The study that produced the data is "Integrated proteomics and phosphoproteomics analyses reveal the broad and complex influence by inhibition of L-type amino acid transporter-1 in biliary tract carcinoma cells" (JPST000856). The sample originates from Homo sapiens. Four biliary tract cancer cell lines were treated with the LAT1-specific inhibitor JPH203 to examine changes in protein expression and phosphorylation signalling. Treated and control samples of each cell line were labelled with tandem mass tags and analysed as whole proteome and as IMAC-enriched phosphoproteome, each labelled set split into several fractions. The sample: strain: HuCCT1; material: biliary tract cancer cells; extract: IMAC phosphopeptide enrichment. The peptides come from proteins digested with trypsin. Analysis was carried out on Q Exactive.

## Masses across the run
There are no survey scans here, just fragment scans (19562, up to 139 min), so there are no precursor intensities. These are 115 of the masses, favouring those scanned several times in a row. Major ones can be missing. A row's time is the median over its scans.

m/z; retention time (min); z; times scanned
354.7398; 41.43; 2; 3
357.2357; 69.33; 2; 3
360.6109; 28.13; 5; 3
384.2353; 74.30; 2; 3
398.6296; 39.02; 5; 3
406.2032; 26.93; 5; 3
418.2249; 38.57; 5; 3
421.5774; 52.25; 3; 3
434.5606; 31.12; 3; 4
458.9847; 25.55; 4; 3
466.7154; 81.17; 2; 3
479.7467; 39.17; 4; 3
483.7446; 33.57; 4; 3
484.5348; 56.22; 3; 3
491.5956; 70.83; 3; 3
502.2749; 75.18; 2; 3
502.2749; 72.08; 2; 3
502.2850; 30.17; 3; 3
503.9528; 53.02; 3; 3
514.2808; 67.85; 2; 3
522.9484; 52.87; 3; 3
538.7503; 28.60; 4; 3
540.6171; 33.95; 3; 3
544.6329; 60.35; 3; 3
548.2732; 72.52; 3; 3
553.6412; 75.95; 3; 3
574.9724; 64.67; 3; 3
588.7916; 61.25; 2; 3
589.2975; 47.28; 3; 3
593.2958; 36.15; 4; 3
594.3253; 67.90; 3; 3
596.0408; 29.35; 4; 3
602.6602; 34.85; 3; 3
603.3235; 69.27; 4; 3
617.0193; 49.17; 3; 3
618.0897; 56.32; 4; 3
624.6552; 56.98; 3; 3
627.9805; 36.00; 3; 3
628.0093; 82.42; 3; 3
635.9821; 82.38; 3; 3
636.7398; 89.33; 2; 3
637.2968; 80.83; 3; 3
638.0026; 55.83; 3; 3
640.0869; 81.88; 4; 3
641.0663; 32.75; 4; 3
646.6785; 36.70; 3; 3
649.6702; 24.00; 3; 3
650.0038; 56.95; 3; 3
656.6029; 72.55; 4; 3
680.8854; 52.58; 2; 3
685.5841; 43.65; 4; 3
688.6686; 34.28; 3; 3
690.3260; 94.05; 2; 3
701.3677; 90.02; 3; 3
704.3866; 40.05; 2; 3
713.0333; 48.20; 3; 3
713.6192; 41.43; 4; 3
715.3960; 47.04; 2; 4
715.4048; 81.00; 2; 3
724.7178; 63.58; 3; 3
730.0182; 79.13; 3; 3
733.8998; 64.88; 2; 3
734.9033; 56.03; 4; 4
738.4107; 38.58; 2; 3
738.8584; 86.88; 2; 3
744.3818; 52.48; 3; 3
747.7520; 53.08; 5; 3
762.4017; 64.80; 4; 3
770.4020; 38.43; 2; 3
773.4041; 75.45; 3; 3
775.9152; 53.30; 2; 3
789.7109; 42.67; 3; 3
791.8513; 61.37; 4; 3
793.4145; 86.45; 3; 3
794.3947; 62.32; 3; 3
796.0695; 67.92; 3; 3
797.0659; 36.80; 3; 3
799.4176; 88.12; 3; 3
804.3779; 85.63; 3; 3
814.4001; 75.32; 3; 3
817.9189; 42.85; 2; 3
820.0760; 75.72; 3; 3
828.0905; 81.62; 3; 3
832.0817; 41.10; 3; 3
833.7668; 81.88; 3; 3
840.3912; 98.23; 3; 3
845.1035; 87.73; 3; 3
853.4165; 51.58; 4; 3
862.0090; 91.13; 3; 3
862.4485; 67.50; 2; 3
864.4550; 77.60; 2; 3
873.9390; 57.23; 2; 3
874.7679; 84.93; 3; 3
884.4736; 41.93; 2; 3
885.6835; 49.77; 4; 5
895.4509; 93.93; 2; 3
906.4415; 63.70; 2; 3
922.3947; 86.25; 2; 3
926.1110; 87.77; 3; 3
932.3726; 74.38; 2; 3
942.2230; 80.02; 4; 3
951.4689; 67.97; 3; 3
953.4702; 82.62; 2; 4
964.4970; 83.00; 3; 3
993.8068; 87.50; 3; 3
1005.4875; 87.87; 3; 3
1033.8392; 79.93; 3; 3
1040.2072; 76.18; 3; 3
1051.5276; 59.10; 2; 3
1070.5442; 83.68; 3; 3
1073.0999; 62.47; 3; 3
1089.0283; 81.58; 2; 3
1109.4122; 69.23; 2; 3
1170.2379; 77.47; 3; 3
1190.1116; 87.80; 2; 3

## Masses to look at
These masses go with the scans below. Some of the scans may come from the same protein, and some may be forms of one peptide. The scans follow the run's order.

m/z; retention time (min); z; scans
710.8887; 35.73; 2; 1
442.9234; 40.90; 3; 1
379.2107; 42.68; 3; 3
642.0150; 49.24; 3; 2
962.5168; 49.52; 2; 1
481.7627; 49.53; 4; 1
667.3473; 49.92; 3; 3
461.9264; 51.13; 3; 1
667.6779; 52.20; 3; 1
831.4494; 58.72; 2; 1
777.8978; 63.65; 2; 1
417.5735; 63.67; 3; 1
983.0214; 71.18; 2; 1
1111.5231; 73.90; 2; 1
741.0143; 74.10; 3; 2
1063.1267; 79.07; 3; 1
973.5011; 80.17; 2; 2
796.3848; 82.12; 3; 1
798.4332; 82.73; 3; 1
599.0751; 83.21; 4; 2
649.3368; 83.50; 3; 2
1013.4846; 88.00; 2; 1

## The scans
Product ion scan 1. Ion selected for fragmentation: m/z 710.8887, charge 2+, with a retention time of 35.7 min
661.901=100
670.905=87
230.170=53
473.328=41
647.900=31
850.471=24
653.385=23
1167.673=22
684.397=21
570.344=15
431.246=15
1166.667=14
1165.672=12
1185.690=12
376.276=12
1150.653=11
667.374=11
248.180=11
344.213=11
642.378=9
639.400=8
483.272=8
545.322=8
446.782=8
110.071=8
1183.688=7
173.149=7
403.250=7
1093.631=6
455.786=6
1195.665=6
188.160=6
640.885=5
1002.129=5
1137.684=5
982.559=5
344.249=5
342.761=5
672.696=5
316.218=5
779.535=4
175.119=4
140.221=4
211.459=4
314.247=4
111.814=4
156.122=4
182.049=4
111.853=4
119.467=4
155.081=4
Ranked matches:
* [+229.1629]-NSPRPS[+79.9663]PK[+229.1629] | 99%
Ion assignments:
ion	m/z
y1	376.276
y2	473.328
b1	344.213
b2	431.246
b4	684.397
y4-H3PO4	639.400
y6-H3PO4 2+	446.782
b4-NH3	667.374
b6-H3PO4	850.471
a1	316.218
a2	403.250
precursor-H3PO4 2+	661.901
intact tag	230.170

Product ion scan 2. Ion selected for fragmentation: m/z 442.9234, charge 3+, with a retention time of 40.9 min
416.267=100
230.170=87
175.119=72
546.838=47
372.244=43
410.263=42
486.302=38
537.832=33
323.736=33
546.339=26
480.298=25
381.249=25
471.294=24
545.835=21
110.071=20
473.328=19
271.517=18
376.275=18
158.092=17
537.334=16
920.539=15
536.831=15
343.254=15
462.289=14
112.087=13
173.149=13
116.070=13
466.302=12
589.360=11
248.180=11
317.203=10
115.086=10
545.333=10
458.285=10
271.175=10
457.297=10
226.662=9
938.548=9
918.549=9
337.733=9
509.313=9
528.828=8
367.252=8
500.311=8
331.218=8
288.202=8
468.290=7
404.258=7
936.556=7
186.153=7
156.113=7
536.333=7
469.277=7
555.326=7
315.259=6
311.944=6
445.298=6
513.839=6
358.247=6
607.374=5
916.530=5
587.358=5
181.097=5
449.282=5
Ranked matches:
* [+229.1629]-SK[+229.1629]S[+79.9663]PTLR | 99%
Ion assignments:
ion	m/z
y1	175.119
y2	288.202
y4	486.302
b1	317.203
b2 2+	337.733
y1-NH3	158.092
y2-NH3	271.175
y4-H2O	468.290
y4-NH3	469.277
y5-H3PO4	555.326
b3-H3PO4 2+	372.244
b5-H3PO4 2+	471.294
precursor-H3PO4 3+	410.263
R-NH3 immonium	112.087
intact tag	230.170

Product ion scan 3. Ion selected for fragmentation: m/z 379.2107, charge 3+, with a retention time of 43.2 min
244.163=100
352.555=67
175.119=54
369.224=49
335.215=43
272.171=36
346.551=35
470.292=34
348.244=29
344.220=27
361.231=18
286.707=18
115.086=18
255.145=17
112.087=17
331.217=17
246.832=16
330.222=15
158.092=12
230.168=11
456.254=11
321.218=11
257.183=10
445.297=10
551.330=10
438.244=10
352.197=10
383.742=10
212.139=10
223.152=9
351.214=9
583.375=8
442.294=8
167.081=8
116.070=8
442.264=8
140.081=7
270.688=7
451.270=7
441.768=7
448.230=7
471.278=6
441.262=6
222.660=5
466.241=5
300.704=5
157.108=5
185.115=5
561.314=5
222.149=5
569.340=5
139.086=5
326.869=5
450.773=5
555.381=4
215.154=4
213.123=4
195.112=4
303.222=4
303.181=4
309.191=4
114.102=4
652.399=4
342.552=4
Ranked matches:
* [+229.1629]-TRLS[+79.9663]PPR | 99%
Ion assignments:
ion	m/z
y1	175.119
y2	272.171
y3	369.224
y3 2+	185.115
b1	331.217
b2 2+	244.163
b3 2+	300.704
y1-H2O	157.108
y1-NH3	158.092
y2-NH3	255.145
y3-H2O	351.214
y3-NH3	352.197
y4-H3PO4	438.244
y5-H3PO4	551.330
b2-NH3	470.292
b3-NH3	583.375
b4-H3PO4 2+	335.215
b5-H3PO4 2+	383.742
a1	303.222
precursor-H3PO4 3+	346.551
int(PP)	195.112
R-NH3 immonium	112.087
intact tag	230.168

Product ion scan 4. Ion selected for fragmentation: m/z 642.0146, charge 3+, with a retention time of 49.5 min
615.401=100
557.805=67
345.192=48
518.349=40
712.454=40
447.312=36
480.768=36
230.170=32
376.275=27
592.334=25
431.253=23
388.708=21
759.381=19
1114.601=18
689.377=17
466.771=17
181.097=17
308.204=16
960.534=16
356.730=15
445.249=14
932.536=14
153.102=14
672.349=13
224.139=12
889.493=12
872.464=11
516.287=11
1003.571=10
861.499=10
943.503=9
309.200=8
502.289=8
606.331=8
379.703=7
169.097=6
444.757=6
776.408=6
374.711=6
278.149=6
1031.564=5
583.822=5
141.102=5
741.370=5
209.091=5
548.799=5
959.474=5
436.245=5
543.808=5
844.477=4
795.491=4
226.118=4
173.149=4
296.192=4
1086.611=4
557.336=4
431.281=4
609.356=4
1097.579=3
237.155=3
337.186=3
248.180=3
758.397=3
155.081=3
Ranked matches:
* [+229.1629]-SRTDSLAAT[+79.9663]PPAAK[+229.1629] | 99%
Ion assignments:
ion	m/z
y1	376.275
y2	447.312
y3	518.349
y4	615.401
y4 2+	308.204
y5	712.454
y5 2+	356.730
b2 2+	237.155
b4	689.377
b4 2+	345.192
b5	776.408
b5 2+	388.708
b6	889.493
b6 2+	445.249
b7	960.534
b7 2+	480.768
b8	1031.564
b8 2+	516.287
y6-H3PO4	795.491
b4-NH3	672.349
b5-H2O	758.397
b5-NH3	759.381
b5-H2O 2+	379.703
b6-NH3	872.464
b6-H2O 2+	436.245
b7-NH3	943.503
b9-H3PO4	1114.601
b9-H3PO4 2+	557.805
b10-H3PO4 2+	606.331
a6	861.499
a7	932.536
a8	1003.571
precursor-H3PO4 3+	609.356
int(PA-CO)	141.102
int(PA)	169.097
int(PPAA)	337.186
intact tag	230.170

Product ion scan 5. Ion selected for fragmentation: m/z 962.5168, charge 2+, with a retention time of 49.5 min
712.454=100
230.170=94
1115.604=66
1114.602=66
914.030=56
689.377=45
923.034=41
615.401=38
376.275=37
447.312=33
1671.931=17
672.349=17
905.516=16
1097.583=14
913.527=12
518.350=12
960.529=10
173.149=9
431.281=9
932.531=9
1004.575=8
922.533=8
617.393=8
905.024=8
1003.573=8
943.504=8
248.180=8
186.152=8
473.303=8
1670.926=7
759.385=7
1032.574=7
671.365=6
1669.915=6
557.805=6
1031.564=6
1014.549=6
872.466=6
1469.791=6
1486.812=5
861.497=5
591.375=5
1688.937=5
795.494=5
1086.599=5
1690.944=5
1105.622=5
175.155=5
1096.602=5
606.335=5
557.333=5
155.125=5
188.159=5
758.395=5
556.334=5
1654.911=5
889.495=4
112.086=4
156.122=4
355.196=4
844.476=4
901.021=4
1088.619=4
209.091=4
Same neutral mass as scan 4, at another charge and at about the same time. The peaks in common include scan 4's b6, b7, b8, y1, y2, y3, y4 and y5.
Ranked matches:
* [+229.1629]-SRTDSLAAT[+79.9663]PPAAK[+229.1629] | 99%
Ion assignments:
ion	m/z
y1	376.275
y2	447.312
y3	518.350
y4	615.401
y5	712.454
b2	473.303
b4	689.377
b6	889.495
b7	960.529
b8	1031.564
y6-H3PO4	795.494
b3-H2O	556.334
b4-H2O	671.365
b4-NH3	672.349
b5-H2O	758.395
b5-NH3	759.385
b6-NH3	872.466
b7-NH3	943.504
b8-NH3	1014.549
b9-H3PO4	1114.602
b9-H3PO4 2+	557.805
b10-H3PO4 2+	606.335
a6	861.497
a7	932.531
a8	1003.573
precursor-H3PO4 2+	913.527
R-NH3 immonium	112.086
intact tag	230.170
a8 isotope	1004.575
b8 isotope	1032.574
b9-H3PO4 isotope	1115.604

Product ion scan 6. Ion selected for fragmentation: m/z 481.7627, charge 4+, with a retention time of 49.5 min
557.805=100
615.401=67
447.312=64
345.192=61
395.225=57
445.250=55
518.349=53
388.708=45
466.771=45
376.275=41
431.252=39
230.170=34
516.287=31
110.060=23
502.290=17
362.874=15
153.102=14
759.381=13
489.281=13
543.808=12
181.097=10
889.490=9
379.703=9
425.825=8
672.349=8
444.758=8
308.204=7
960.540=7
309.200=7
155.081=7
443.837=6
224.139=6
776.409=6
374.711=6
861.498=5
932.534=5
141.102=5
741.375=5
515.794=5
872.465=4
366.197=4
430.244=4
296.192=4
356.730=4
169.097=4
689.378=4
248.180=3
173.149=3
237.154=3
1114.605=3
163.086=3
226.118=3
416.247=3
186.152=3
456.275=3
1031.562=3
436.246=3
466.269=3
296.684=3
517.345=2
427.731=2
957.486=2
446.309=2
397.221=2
Same neutral mass as scan 4, in a different charge state and at about the same time. Shared peaks include scan 4's b8, b8 2+, y1, y2, y3, y4, y4 2+ and y5 2+.
Ranked matches:
* [+229.1629]-SRTDSLAAT[+79.9663]PPAAK[+229.1629] | 99%
Ion assignments:
ion	m/z
y1	376.275
y2	447.312
y3	518.349
y4	615.401
y4 2+	308.204
y5 2+	356.730
b2 2+	237.154
b4	689.378
b4 2+	345.192
b5	776.409
b5 2+	388.708
b6	889.490
b6 2+	445.250
b8	1031.562
b8 2+	516.287
b2-NH3	456.275
b4-NH3	672.349
b5-NH3	759.381
b5-H2O 2+	379.703
b6-NH3	872.465
b6-H2O 2+	436.246
b9-H3PO4	1114.605
b9-H3PO4 2+	557.805
a6	861.498
int(PA-CO)	141.102
int(PA)	169.097
intact tag	230.170

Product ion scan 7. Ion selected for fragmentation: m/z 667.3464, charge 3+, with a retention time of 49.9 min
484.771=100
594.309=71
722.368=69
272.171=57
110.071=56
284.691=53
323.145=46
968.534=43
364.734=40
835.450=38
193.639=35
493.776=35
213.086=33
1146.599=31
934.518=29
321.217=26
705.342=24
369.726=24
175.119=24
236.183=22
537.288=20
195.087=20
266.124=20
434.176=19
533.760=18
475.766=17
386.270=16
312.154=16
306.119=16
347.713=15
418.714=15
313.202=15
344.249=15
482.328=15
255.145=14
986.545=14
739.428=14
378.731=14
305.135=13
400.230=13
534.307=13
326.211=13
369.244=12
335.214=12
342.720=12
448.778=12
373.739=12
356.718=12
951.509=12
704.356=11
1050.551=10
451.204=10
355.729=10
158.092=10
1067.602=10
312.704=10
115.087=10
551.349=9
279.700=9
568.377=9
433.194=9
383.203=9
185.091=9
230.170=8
Ranked matches:
* [+229.1629]-RLS[+79.9663]TSPDVIQGHQPR | 95%
Ion assignments:
ion	m/z
y1	175.119
y2	272.171
y3	400.230
y4	537.288
y5	594.309
y6	722.368
y7	835.450
y8	934.518
y10	1146.599
b1	386.270
b1 2+	193.639
b7 2+	533.760
y1-NH3	158.092
y2-NH3	255.145
y3-NH3	383.203
y6-NH3	705.342
b2-NH3	482.328
b3-H3PO4	568.377
b3-H3PO4 2+	284.691
b4-H3PO4 2+	335.214
b5-H3PO4 2+	378.731
b5-H2O 2+	418.714
b7-H3PO4	968.534
b7-H3PO4 2+	484.771
b8-H3PO4	1067.602
b8-H3PO4 2+	534.307
int(SP)	185.091
int(GH)	195.087
int(PD)	213.086
int(HQ)	266.124
int(PDV)	312.154
int(QGH)	323.145
int(QGHQ)	451.204
H immonium	110.071
intact tag	230.170

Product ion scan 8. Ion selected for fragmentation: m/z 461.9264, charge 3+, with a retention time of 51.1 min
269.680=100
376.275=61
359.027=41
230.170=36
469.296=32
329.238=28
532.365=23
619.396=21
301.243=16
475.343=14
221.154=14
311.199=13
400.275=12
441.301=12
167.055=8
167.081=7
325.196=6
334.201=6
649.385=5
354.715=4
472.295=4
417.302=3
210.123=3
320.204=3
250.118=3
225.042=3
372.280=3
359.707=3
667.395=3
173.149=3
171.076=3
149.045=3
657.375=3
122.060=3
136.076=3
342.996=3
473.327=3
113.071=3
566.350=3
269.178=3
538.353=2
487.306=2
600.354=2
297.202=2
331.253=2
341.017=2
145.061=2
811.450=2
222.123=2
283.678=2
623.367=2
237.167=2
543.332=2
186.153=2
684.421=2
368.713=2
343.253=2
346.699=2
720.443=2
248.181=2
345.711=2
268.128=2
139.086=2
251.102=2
Ranked matches:
* [+229.1629]-VAS[+79.9663]PTSGVK[+229.1629] | 99%
Ion assignments:
ion	m/z
y1	376.275
y2	475.343
y3	532.365
y4	619.396
y5	720.443
b1	329.238
b2	400.275
b3-H3PO4	469.296
b4-H3PO4	566.350
b5-H3PO4	667.395
b7-H3PO4	811.450
a1	301.243
a2	372.280
intact tag	230.170

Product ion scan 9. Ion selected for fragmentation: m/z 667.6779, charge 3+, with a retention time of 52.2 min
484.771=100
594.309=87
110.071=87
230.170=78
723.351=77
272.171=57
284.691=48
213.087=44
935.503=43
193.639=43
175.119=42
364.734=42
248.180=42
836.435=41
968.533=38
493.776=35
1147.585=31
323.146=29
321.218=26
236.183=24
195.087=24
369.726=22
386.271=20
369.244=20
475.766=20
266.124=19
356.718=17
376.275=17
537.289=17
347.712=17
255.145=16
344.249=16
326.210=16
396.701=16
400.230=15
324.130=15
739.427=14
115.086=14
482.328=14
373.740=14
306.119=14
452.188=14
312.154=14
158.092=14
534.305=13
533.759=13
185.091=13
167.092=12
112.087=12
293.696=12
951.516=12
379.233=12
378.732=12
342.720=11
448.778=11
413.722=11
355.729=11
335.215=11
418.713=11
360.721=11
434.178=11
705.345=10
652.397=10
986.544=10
Against scan 7, the neutral mass is about 0.99 Da heavier. Shared peaks include scan 7's b1, b1 2+, b7 2+, y1, y2, y3, y4 and y5. Shifted by that mass: scan 7's y6 to 723.351, y7 to 836.435, y8 to 935.503, y10 to 1147.585.
Ranked matches:
* [+229.1629]-RLSTS[+79.9663]PDVIQ[+0.9840]GHQPR | 90%
Ion assignments:
ion	m/z
y1	175.119
y2	272.171
y3	400.230
y4	537.289
y5	594.309
y6	723.351
y7	836.435
y8	935.503
y10	1147.585
b1	386.271
b1 2+	193.639
b3 2+	293.696
b7 2+	533.759
y1-NH3	158.092
y2-NH3	255.145
b2-NH3	482.328
b3-H2O 2+	284.691
b4-H2O 2+	335.215
b5-H3PO4 2+	378.732
b5-H2O 2+	418.713
b7-H3PO4	968.533
b7-H3PO4 2+	484.771
b8-H3PO4 2+	534.305
int(GH-CO)	167.092
int(PD-CO)	185.091
int(GH)	195.087
int(PD)	213.087
int(HQ)	266.124
int(PDV)	312.154
int(GHQ)	323.146
int(Q[+0.9840]GH)	324.130
int(Q[+0.9840]GHQ)	452.188
H immonium	110.071
R-NH3 immonium	112.087
intact tag	230.170

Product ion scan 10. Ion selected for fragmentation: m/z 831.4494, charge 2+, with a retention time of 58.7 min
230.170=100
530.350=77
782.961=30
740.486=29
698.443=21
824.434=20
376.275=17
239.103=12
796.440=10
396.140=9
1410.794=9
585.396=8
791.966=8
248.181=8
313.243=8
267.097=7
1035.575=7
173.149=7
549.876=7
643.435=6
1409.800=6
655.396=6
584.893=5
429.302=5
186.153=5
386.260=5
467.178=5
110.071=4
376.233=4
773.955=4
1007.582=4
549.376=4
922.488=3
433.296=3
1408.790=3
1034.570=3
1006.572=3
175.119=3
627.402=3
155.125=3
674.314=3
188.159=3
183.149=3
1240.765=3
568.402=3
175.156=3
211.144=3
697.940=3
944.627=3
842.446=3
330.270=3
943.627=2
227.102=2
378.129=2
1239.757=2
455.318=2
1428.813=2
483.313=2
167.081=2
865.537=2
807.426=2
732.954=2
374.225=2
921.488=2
Ranked matches:
* [+229.1629]-RPRT[+79.9663]TIT[+79.9663]AK[+229.1629] | 35%
* [+229.1629]-RPRTT[+79.9663]IT[+79.9663]AK[+229.1629] | 10%
* something else | 55%
Positional isomers that this scan does not fully resolve.
Ion assignments (best match):
ion	m/z
y1	376.275
y5	842.446
b5	921.488
b6	1034.570
y2-H2O	429.302
y3-H3PO4	530.350
y4-H3PO4	643.435
y5-H2O	824.434
a6	1006.572
intact tag	230.170
a6 isotope	1007.582

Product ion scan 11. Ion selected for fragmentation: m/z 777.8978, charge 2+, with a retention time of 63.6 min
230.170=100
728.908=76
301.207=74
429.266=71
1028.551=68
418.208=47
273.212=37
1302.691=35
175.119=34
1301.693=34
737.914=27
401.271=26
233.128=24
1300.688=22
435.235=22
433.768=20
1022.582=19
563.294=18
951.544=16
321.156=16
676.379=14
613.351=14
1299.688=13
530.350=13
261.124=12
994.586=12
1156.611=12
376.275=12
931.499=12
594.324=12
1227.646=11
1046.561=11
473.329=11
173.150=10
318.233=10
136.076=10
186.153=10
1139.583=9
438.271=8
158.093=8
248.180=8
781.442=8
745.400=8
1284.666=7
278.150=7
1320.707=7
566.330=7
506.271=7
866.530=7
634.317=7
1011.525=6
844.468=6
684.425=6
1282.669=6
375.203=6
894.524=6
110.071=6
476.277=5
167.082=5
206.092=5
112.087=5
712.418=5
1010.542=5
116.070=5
Ranked matches:
* [+229.1629]-AQPSVS[+79.9663]LGAPYR | 99%
Ion assignments:
ion	m/z
y1	175.119
y3	435.235
y4	506.271
y5	563.294
y6	676.379
b1	301.207
b2	429.266
b4	613.351
b5	712.418
y1-NH3	158.093
y2-NH3	321.156
y3-NH3	418.208
y7-H3PO4	745.400
y8-H3PO4	844.468
y9-H3PO4	931.499
y10-H3PO4	1028.551
y11-H3PO4	1156.611
b6-H3PO4	781.442
b7-H3PO4	894.524
b8-H3PO4	951.544
b9-H3PO4	1022.582
a1	273.212
a2	401.271
a5	684.425
precursor-H3PO4 2+	728.908
int(PY-CO)	233.128
int(PY)	261.124
R-NH3 immonium	112.087
Y immonium	136.076
intact tag	230.170

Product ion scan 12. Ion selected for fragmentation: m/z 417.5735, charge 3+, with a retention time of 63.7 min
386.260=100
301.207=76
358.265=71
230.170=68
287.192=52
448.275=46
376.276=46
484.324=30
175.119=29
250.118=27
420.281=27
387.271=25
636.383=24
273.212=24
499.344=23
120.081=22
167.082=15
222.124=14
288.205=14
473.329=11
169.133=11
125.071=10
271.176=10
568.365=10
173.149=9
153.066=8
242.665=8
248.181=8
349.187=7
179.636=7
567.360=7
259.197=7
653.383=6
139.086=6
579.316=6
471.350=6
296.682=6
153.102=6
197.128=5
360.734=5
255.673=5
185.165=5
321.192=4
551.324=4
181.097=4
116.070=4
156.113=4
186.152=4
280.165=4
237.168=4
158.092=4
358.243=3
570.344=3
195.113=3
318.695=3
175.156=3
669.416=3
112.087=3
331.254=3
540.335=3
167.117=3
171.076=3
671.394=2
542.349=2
Ranked matches:
* [+229.1629]-GVIST[+79.9663]PVIR | 80%
* [+229.1629]-GVIS[+79.9663]TPVIR | 20%
Positional isomers that this scan does not fully resolve.
Ion assignments (best match):
ion	m/z
y1	175.119
y2	288.205
y3	387.271
y4	484.324
y4 2+	242.665
b1	287.192
b2	386.260
b3	499.344
y1-NH3	158.092
y2-NH3	271.176
y5-H3PO4	567.360
b4-H2O	568.365
b5-H3PO4	669.416
a1	259.197
a2	358.265
a3	471.350
int(PV-CO)	169.133
int(PV)	197.128
R-NH3 immonium	112.087
intact tag	230.170

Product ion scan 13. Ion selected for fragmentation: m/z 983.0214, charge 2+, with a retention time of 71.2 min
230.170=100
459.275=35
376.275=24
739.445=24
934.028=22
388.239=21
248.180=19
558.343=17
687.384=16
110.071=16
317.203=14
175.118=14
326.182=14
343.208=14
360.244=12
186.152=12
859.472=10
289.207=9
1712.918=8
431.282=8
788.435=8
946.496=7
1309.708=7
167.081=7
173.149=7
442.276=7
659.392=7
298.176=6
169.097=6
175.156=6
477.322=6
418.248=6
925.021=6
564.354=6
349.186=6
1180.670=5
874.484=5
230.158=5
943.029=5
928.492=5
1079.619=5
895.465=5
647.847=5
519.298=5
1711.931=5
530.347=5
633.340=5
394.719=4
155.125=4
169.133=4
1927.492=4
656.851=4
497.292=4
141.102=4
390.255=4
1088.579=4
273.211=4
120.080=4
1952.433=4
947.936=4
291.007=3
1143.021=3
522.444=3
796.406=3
Ranked matches:
* [+229.1629]-SAAVETASLS[+79.9663]PSLVPAR | 95%
Ion assignments:
ion	m/z
y1	175.118
y3	343.208
y4	442.276
y7	739.445
b1	317.203
b2	388.239
b3	459.275
b4	558.343
b5	687.384
b6	788.435
b7	859.472
b8	946.496
y3-NH3	326.182
y11-H3PO4	1079.619
y12-H3PO4	1180.670
y13-H3PO4	1309.708
b8-H2O	928.492
a1	289.207
a2	360.244
a3	431.282
a4	530.347
a5	659.392
precursor-H3PO4 2+	934.028
int(PA-CO)	141.102
int(PA)	169.097
int(PSL)	298.176
intact tag	230.170

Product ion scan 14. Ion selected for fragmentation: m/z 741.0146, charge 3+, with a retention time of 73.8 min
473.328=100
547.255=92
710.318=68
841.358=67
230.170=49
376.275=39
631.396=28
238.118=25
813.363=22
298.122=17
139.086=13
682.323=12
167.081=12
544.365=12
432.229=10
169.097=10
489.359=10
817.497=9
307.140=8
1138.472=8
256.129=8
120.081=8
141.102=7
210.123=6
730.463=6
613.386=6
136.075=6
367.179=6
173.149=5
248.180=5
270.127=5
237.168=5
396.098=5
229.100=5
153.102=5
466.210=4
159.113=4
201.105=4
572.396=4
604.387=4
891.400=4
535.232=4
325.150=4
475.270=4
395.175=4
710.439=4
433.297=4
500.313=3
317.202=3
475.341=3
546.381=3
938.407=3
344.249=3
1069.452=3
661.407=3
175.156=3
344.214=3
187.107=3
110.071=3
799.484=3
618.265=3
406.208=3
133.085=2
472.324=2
Ranked matches:
* [+229.1629]-SDDYMPMS[+79.9663]PASVSAPK[+229.1629] | 99%
Ion assignments:
ion	m/z
y1	376.275
y2	473.328
y2 2+	237.168
y3	544.365
y4	631.396
y5	730.463
y6	817.497
b1	317.202
b2	432.229
b3	547.255
b4	710.318
b5	841.358
b6	938.407
b7	1069.452
y4-H2O	613.386
y6-H2O	799.484
y11-NH3 2+	682.323
b8-H3PO4	1138.472
a5	813.363
int(PA-CO)	141.102
int(SV-CO)	159.113
int(PA)	169.097
int(SV)	187.107
int(MP-CO)	201.105
int(MP)	229.100
int(PAS-H2O)	238.118
int(PAS)	256.129
int(PMS[+79.9663])	396.098
Y immonium	136.075
intact tag	230.170

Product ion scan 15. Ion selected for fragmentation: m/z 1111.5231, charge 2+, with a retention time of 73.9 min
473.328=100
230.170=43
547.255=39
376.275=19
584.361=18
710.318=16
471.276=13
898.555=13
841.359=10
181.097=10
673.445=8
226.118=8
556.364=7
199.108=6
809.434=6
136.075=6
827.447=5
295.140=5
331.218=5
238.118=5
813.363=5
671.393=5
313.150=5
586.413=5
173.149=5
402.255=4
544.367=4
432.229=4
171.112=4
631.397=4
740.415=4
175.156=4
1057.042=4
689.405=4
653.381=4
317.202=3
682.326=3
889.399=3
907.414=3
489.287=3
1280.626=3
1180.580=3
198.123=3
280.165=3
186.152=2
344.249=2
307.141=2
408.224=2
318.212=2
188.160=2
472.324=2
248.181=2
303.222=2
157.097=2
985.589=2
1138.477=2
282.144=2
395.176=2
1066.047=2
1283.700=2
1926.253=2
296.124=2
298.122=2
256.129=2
Ranked matches:
* [+229.1629]-SDDYMPMS[+79.9663]PASVSAPK[+229.1629] isolated at M+1 | 98%
Ion assignments:
ion	m/z
y1	376.275
y2	473.328
y3	544.367
y4	631.397
y8	985.589
b1	317.202
b2	432.229
b3	547.255
b4	710.318
b5	841.359
y11-NH3 2+	682.326
b8-H3PO4	1138.477
a5	813.363
int(PAS-H2O)	238.118
int(PAS)	256.129
Y immonium	136.075
intact tag	230.170

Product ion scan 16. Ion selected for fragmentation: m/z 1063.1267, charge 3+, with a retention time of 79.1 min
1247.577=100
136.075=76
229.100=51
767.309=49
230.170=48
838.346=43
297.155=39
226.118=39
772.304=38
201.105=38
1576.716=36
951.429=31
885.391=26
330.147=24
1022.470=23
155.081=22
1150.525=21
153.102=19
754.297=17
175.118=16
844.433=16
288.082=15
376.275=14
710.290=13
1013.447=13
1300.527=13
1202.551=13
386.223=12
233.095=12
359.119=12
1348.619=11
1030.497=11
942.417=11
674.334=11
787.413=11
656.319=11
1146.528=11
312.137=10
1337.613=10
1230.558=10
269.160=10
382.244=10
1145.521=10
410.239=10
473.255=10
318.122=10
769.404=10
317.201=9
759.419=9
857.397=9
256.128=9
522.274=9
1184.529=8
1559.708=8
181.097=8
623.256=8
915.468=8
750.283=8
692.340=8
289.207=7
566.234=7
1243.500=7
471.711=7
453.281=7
Ranked matches:
* [+229.1629]-SS[+79.9663]SSNLGADDGYM[+15.9949]PMTPGAALAGSGSGSC[+57.0215]R isolated at M+1 | 65%
* [+229.1629]-SSS[+79.9663]SNLGADDGYM[+15.9949]PMTPGAALAGSGSGSC[+57.0215]R isolated at M+1 | 30%
Positional isomers that this scan does not fully resolve.
Ion assignments (best match):
ion	m/z
y1	175.118
y5	566.234
y6	623.256
y7	710.290
y8	767.309
y9	838.346
y10	951.429
y11	1022.470
y13	1150.525
y14	1247.577
y15	1348.619
y17	1576.716
b1	317.201
b5	772.304
b6	885.391
b7	942.417
b8	1013.447
b10	1243.500
b11	1300.527
y2-NH3	318.122
y8-NH3	750.283
y14-NH3	1230.558
b2-H3PO4	386.223
b3-H3PO4	473.255
b5-H3PO4	674.334
b5-H2O	754.297
b6-H3PO4	787.413
b7-H3PO4	844.433
b8-H3PO4	915.468
b9-H3PO4	1030.497
b10-H3PO4	1145.521
b11-H3PO4	1202.551
a1	289.207
a6	857.397
int(PG)	155.081
int(PM-CO)	201.105
int(PGA)	226.118
int(PM)	229.100
int(MT)	233.095
int(TPG)	256.128
int(DDG)	288.082
int(PGAA)	297.155
int(PMT-H2O)	312.137
int(PMT)	330.147
int(GADD)	359.119
int(PGAAL)	410.239
Y immonium	136.075
intact tag	230.170
b10-H3PO4 isotope	1146.528

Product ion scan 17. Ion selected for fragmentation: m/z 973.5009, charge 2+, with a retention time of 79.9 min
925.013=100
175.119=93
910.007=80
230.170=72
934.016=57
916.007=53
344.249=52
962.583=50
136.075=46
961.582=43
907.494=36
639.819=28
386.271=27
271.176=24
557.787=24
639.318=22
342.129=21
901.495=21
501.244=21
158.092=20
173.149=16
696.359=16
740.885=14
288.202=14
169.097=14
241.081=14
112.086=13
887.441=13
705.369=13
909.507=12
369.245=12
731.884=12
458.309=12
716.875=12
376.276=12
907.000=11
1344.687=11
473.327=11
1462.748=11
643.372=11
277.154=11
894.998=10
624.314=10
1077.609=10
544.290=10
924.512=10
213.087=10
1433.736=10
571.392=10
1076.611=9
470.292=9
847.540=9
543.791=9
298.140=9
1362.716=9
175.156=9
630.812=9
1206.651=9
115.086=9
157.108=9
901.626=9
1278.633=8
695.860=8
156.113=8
Ranked matches:
* [+229.1629]-RTSS[+79.9663]EDNLYLAVLR | 60%
* [+229.1629]-RTS[+79.9663]SEDNLYLAVLR | 30%
* [+229.1629]-RT[+79.9663]SSEDNLYLAVLR | 5%
Positional isomers that this scan does not fully resolve.
Ion assignments (best match):
ion	m/z
y1	175.119
y2	288.202
y4	458.309
y5	571.392
y7	847.540
y8	961.582
y9	1076.611
b1	386.271
y1-H2O	157.108
y1-NH3	158.092
y2-NH3	271.176
y13-H3PO4	1462.748
y13-H3PO4 2+	731.884
b2-NH3	470.292
b4-H3PO4	643.372
b6-H3PO4	887.441
b7-H3PO4 2+	501.244
b8-H3PO4 2+	557.787
b9-H3PO4 2+	639.318
b10-H3PO4 2+	695.860
precursor-H3PO4 2+	924.512
R-NH3 immonium	112.086
Y immonium	136.075
intact tag	230.170
b9-H3PO4 2+ isotope	639.819
y8 isotope	962.583
y9 isotope	1077.609

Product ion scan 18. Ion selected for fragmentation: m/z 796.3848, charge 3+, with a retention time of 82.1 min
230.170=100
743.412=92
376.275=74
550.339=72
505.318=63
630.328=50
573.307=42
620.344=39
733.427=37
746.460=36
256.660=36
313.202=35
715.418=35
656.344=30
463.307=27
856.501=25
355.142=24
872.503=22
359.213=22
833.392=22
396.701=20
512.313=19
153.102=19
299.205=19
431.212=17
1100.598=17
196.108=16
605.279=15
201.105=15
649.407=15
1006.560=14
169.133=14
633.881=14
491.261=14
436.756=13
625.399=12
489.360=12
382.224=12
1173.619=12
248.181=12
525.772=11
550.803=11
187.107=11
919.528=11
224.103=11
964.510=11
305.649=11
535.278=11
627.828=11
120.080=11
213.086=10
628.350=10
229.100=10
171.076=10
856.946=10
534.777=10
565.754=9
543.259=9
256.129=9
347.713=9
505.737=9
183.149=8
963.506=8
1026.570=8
Ranked matches:
* [+229.1629]-RGS[+79.9663]IS[+79.9663]SMSSVSSVLDEK[+229.1629] | 90%
* [+229.1629]-RGS[+79.9663]ISS[+79.9663]MSSVSSVLDEK[+229.1629] | 5%
Positional isomers that this scan does not fully resolve.
Ion assignments (best match):
ion	m/z
y1	376.275
y2	505.318
y3	620.344
y4	733.427
y6	919.528
y7	1006.560
b3 2+	305.649
y4-H2O	715.418
b3-H3PO4	512.313
b3-H3PO4 2+	256.660
b4-H3PO4	625.399
b4-H3PO4 2+	313.202
b5-H3PO4 2+	396.701
b7-H3PO4 2+	505.737
intact tag	230.170

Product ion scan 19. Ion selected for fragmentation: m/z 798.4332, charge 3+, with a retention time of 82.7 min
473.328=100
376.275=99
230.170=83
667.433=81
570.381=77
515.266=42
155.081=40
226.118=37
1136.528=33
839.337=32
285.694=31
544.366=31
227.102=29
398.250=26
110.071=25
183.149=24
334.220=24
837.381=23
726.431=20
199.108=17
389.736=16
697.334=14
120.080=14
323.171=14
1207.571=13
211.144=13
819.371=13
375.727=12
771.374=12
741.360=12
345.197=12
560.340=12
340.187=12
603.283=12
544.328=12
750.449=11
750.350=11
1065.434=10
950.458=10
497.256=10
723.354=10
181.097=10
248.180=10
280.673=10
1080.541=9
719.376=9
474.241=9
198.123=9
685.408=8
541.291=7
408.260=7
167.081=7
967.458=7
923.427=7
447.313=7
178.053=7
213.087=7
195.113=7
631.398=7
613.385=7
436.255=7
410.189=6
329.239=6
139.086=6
Ranked matches:
* [+229.1629]-DTS[+79.9663]PEPELLPGAPLPPPK[+229.1629] | 85%
* [+229.1629]-DT[+79.9663]SPEPELLPGAPLPPPK[+229.1629] | 10%
Positional isomers that this scan does not fully resolve.
Ion assignments (best match):
ion	m/z
y1	376.275
y2	473.328
y3	570.381
y3 2+	285.694
y4	667.433
y4 2+	334.220
b1	345.197
b5	839.337
b7	1065.434
b3-H3PO4	515.266
b5-H3PO4	741.360
b7-H3PO4	967.458
b8-H3PO4	1080.541
int(PG)	155.081
int(LP-CO)	183.149
int(PP)	195.113
int(PE-CO)	199.108
int(LP)	211.144
int(PGA)	226.118
int(PE)	227.102
int(PGAP)	323.171
int(PEL)	340.187
int(PGAPL)	436.255
intact tag	230.170

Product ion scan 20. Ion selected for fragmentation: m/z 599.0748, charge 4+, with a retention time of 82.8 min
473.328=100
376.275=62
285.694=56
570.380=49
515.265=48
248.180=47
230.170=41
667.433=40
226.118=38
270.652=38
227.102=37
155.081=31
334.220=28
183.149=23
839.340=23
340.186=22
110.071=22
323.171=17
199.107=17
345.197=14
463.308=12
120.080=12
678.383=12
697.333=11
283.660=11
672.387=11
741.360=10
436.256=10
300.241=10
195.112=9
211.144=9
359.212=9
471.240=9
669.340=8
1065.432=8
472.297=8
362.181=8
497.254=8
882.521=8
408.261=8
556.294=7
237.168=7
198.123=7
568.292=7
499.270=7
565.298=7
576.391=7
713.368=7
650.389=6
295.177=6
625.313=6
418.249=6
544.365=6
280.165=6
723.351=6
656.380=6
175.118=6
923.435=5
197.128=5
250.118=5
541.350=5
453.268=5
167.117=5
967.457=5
The same neutral mass as scan 19, at another charge and at about the same time. Shared peaks include scan 19's b5, b7, y1, y2, y3, y3 2+, y4 and y4 2+.
Ranked matches:
* [+229.1629]-DTS[+79.9663]PEPELLPGAPLPPPK[+229.1629] | 80%
* [+229.1629]-DT[+79.9663]SPEPELLPGAPLPPPK[+229.1629] | 10%
Positional isomers that this scan does not fully resolve.
Ion assignments (best match):
ion	m/z
y1	376.275
y2	473.328
y2 2+	237.168
y3	570.380
y3 2+	285.694
y4	667.433
y4 2+	334.220
b1	345.197
b5	839.340
b7	1065.432
b3-H3PO4	515.265
b5-H3PO4	741.360
b7-H3PO4	967.457
a2	418.249
int(PG)	155.081
int(PP-CO)	167.117
int(LP-CO)	183.149
int(PP)	195.112
int(PE-CO)	199.107
int(LP)	211.144
int(PGA)	226.118
int(PE)	227.102
int(PGAP)	323.171
int(PEL)	340.186
int(PGAPL)	436.256
int(PELL)	453.268
intact tag	230.170

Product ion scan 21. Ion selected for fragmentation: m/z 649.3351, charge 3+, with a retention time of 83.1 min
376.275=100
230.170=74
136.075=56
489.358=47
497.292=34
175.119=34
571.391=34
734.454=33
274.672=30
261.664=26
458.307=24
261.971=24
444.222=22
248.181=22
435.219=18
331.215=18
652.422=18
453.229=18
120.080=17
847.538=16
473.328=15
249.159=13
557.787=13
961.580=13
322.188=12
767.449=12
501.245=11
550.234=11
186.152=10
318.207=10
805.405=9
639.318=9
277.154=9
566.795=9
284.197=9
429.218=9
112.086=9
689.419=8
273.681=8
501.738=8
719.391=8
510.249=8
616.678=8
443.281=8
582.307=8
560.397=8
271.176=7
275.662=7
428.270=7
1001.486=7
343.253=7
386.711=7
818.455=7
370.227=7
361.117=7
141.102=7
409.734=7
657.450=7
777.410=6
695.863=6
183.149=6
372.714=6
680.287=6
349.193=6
Ranked matches:
* [+229.1629]-RTSS[+79.9663]EDNLYLAVLR | 65%
* [+229.1629]-RTS[+79.9663]SEDNLYLAVLR | 25%
* [+229.1629]-RT[+79.9663]SSEDNLYLAVLR | 10%
Positional isomers that this scan does not fully resolve.
Ion assignments (best match):
ion	m/z
y1	175.119
y4	458.307
y5	571.391
y6	734.454
y7	847.538
y8	961.580
b7 2+	550.234
y2-NH3	271.176
b4-H3PO4 2+	322.188
b5-H3PO4 2+	386.711
b6-H3PO4 2+	444.222
b7-H3PO4	1001.486
b7-H3PO4 2+	501.245
b8-H3PO4 2+	557.787
b9-H3PO4 2+	639.318
b10-H3PO4 2+	695.863
precursor-H3PO4 3+	616.678
int(LAV)	284.197
R-NH3 immonium	112.086
Y immonium	136.075
intact tag	230.170

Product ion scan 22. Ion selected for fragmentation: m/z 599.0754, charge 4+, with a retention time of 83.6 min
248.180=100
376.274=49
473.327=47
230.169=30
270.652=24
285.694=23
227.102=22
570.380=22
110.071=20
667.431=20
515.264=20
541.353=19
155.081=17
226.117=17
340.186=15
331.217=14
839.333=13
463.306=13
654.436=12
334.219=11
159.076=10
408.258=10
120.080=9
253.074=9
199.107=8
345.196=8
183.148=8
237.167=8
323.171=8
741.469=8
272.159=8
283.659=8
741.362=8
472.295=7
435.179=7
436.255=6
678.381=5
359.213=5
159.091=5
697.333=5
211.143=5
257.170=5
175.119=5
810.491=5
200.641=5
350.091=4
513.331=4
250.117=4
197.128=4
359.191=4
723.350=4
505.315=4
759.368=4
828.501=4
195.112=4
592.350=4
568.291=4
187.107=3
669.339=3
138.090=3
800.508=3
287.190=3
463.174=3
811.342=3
Same neutral mass as scan 19, at another charge. Shared peaks include scan 19's b1, b5, y1, y2, y3, y3 2+, y4 and y4 2+.
Ranked matches:
* [+229.1629]-DTS[+79.9663]PEPELLPGAPLPPPK[+229.1629] | 80%
* [+229.1629]-DT[+79.9663]SPEPELLPGAPLPPPK[+229.1629] | 10%
Positional isomers that this scan does not fully resolve.
Ion assignments (best match):
ion	m/z
y1	376.274
y2	473.327
y2 2+	237.167
y3	570.380
y3 2+	285.694
y4	667.431
y4 2+	334.219
b1	345.196
b5	839.333
b3-H3PO4	515.264
b5-H3PO4	741.362
a5	811.342
int(PGA)	226.117
int(PGAP)	323.171
int(PEL)	340.186
int(PGAPL)	436.255
intact tag	230.169

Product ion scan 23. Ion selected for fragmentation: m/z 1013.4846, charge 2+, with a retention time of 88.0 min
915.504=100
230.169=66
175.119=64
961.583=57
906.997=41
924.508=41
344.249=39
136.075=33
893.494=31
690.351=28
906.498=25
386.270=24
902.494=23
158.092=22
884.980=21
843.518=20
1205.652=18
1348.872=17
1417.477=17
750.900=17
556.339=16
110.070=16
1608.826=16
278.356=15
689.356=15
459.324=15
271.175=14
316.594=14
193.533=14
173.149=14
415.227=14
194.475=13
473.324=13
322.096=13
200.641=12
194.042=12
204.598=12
Ranked matches:
* [+229.1629]-RTS[+79.9663]S[+79.9663]EDNLYLAVLR | 65%
* [+229.1629]-RT[+79.9663]SS[+79.9663]EDNLYLAVLR | 20%
* something else | 15%
Positional isomers that this scan does not fully resolve.
Ion assignments (best match):
ion	m/z
y1	175.119
y8	961.583
y10	1205.652
b1	386.270
y1-NH3	158.092
y2-NH3	271.175
b3-H3PO4	556.339
a2	459.324
Y immonium	136.075
intact tag	230.169

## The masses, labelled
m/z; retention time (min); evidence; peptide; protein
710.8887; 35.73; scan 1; [+229.1629]-NSPRPS[+79.9663]PK[+229.1629]; SLAIN2
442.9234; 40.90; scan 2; [+229.1629]-SK[+229.1629]S[+79.9663]PTLR; PRP4K
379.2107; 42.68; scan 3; [+229.1629]-TRLS[+79.9663]PPR; RBM14
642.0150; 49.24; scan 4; [+229.1629]-SRTDSLAAT[+79.9663]PPAAK[+229.1629]; IRS2
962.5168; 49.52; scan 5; [+229.1629]-SRTDSLAAT[+79.9663]PPAAK[+229.1629]; IRS2
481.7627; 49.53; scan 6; [+229.1629]-SRTDSLAAT[+79.9663]PPAAK[+229.1629]; IRS2
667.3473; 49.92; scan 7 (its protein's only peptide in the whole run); [+229.1629]-RLS[+79.9663]TSPDVIQGHQPR; UBE2J1 (rests on one peptide)
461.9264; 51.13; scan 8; [+229.1629]-VAS[+79.9663]PTSGVK[+229.1629]; IRS2
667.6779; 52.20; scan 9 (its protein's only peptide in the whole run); [+229.1629]-RLSTS[+79.9663]PDVIQ[+0.9840]GHQPR; UBE2J1 (rests on one peptide)
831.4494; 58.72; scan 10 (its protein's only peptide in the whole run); [+229.1629]-RPRT[+79.9663]TIT[+79.9663]AK[+229.1629] (only a guess); LHX3 (or a close relative), if the peptide is right (rests on one peptide)
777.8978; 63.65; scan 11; [+229.1629]-AQPSVS[+79.9663]LGAPYR; RBM14
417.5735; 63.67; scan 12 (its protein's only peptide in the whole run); [+229.1629]-GVIST[+79.9663]PVIR (site uncertain); FAM120A (rests on one peptide)
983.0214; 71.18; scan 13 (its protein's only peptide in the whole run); [+229.1629]-SAAVETASLS[+79.9663]PSLVPAR; CLEC16A (rests on one peptide)
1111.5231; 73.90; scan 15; [+229.1629]-SDDYMPMS[+79.9663]PASVSAPK[+229.1629] isolated at M+1; IRS2
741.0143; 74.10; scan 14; [+229.1629]-SDDYMPMS[+79.9663]PASVSAPK[+229.1629]; IRS2
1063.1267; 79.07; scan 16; [+229.1629]-SS[+79.9663]SSNLGADDGYM[+15.9949]PMTPGAALAGSGSGSC[+57.0215]R isolated at M+1 (site uncertain); IRS2
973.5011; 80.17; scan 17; [+229.1629]-RTSS[+79.9663]EDNLYLAVLR (site uncertain); PLEC
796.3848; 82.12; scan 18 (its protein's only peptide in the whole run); [+229.1629]-RGS[+79.9663]IS[+79.9663]SMSSVSSVLDEK[+229.1629] (site uncertain); RBSN (rests on one peptide)
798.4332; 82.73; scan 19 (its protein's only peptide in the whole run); [+229.1629]-DTS[+79.9663]PEPELLPGAPLPPPK[+229.1629] (site uncertain); EIF3G (rests on one peptide)
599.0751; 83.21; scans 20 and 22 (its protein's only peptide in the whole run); [+229.1629]-DTS[+79.9663]PEPELLPGAPLPPPK[+229.1629] (site uncertain); EIF3G (rests on one peptide)
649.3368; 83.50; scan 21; [+229.1629]-RTSS[+79.9663]EDNLYLAVLR (site uncertain); PLEC
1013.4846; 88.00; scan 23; [+229.1629]-RTS[+79.9663]S[+79.9663]EDNLYLAVLR (site uncertain); PLEC

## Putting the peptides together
- Scans 3 and 11: 2 peptides of RNA-binding protein 14 (RBM14, Q96PK6). These scans cover residues 275-286 and 579-585 of its 669 residues.
- Scans 4, 5, 6, 8, 14, 15 and 16: 4 peptides of Insulin receptor substrate 2 (IRS2, Q9Y4H2). These scans cover residues 342-355, 642-687 and 1098-1106 of its 1338 residues.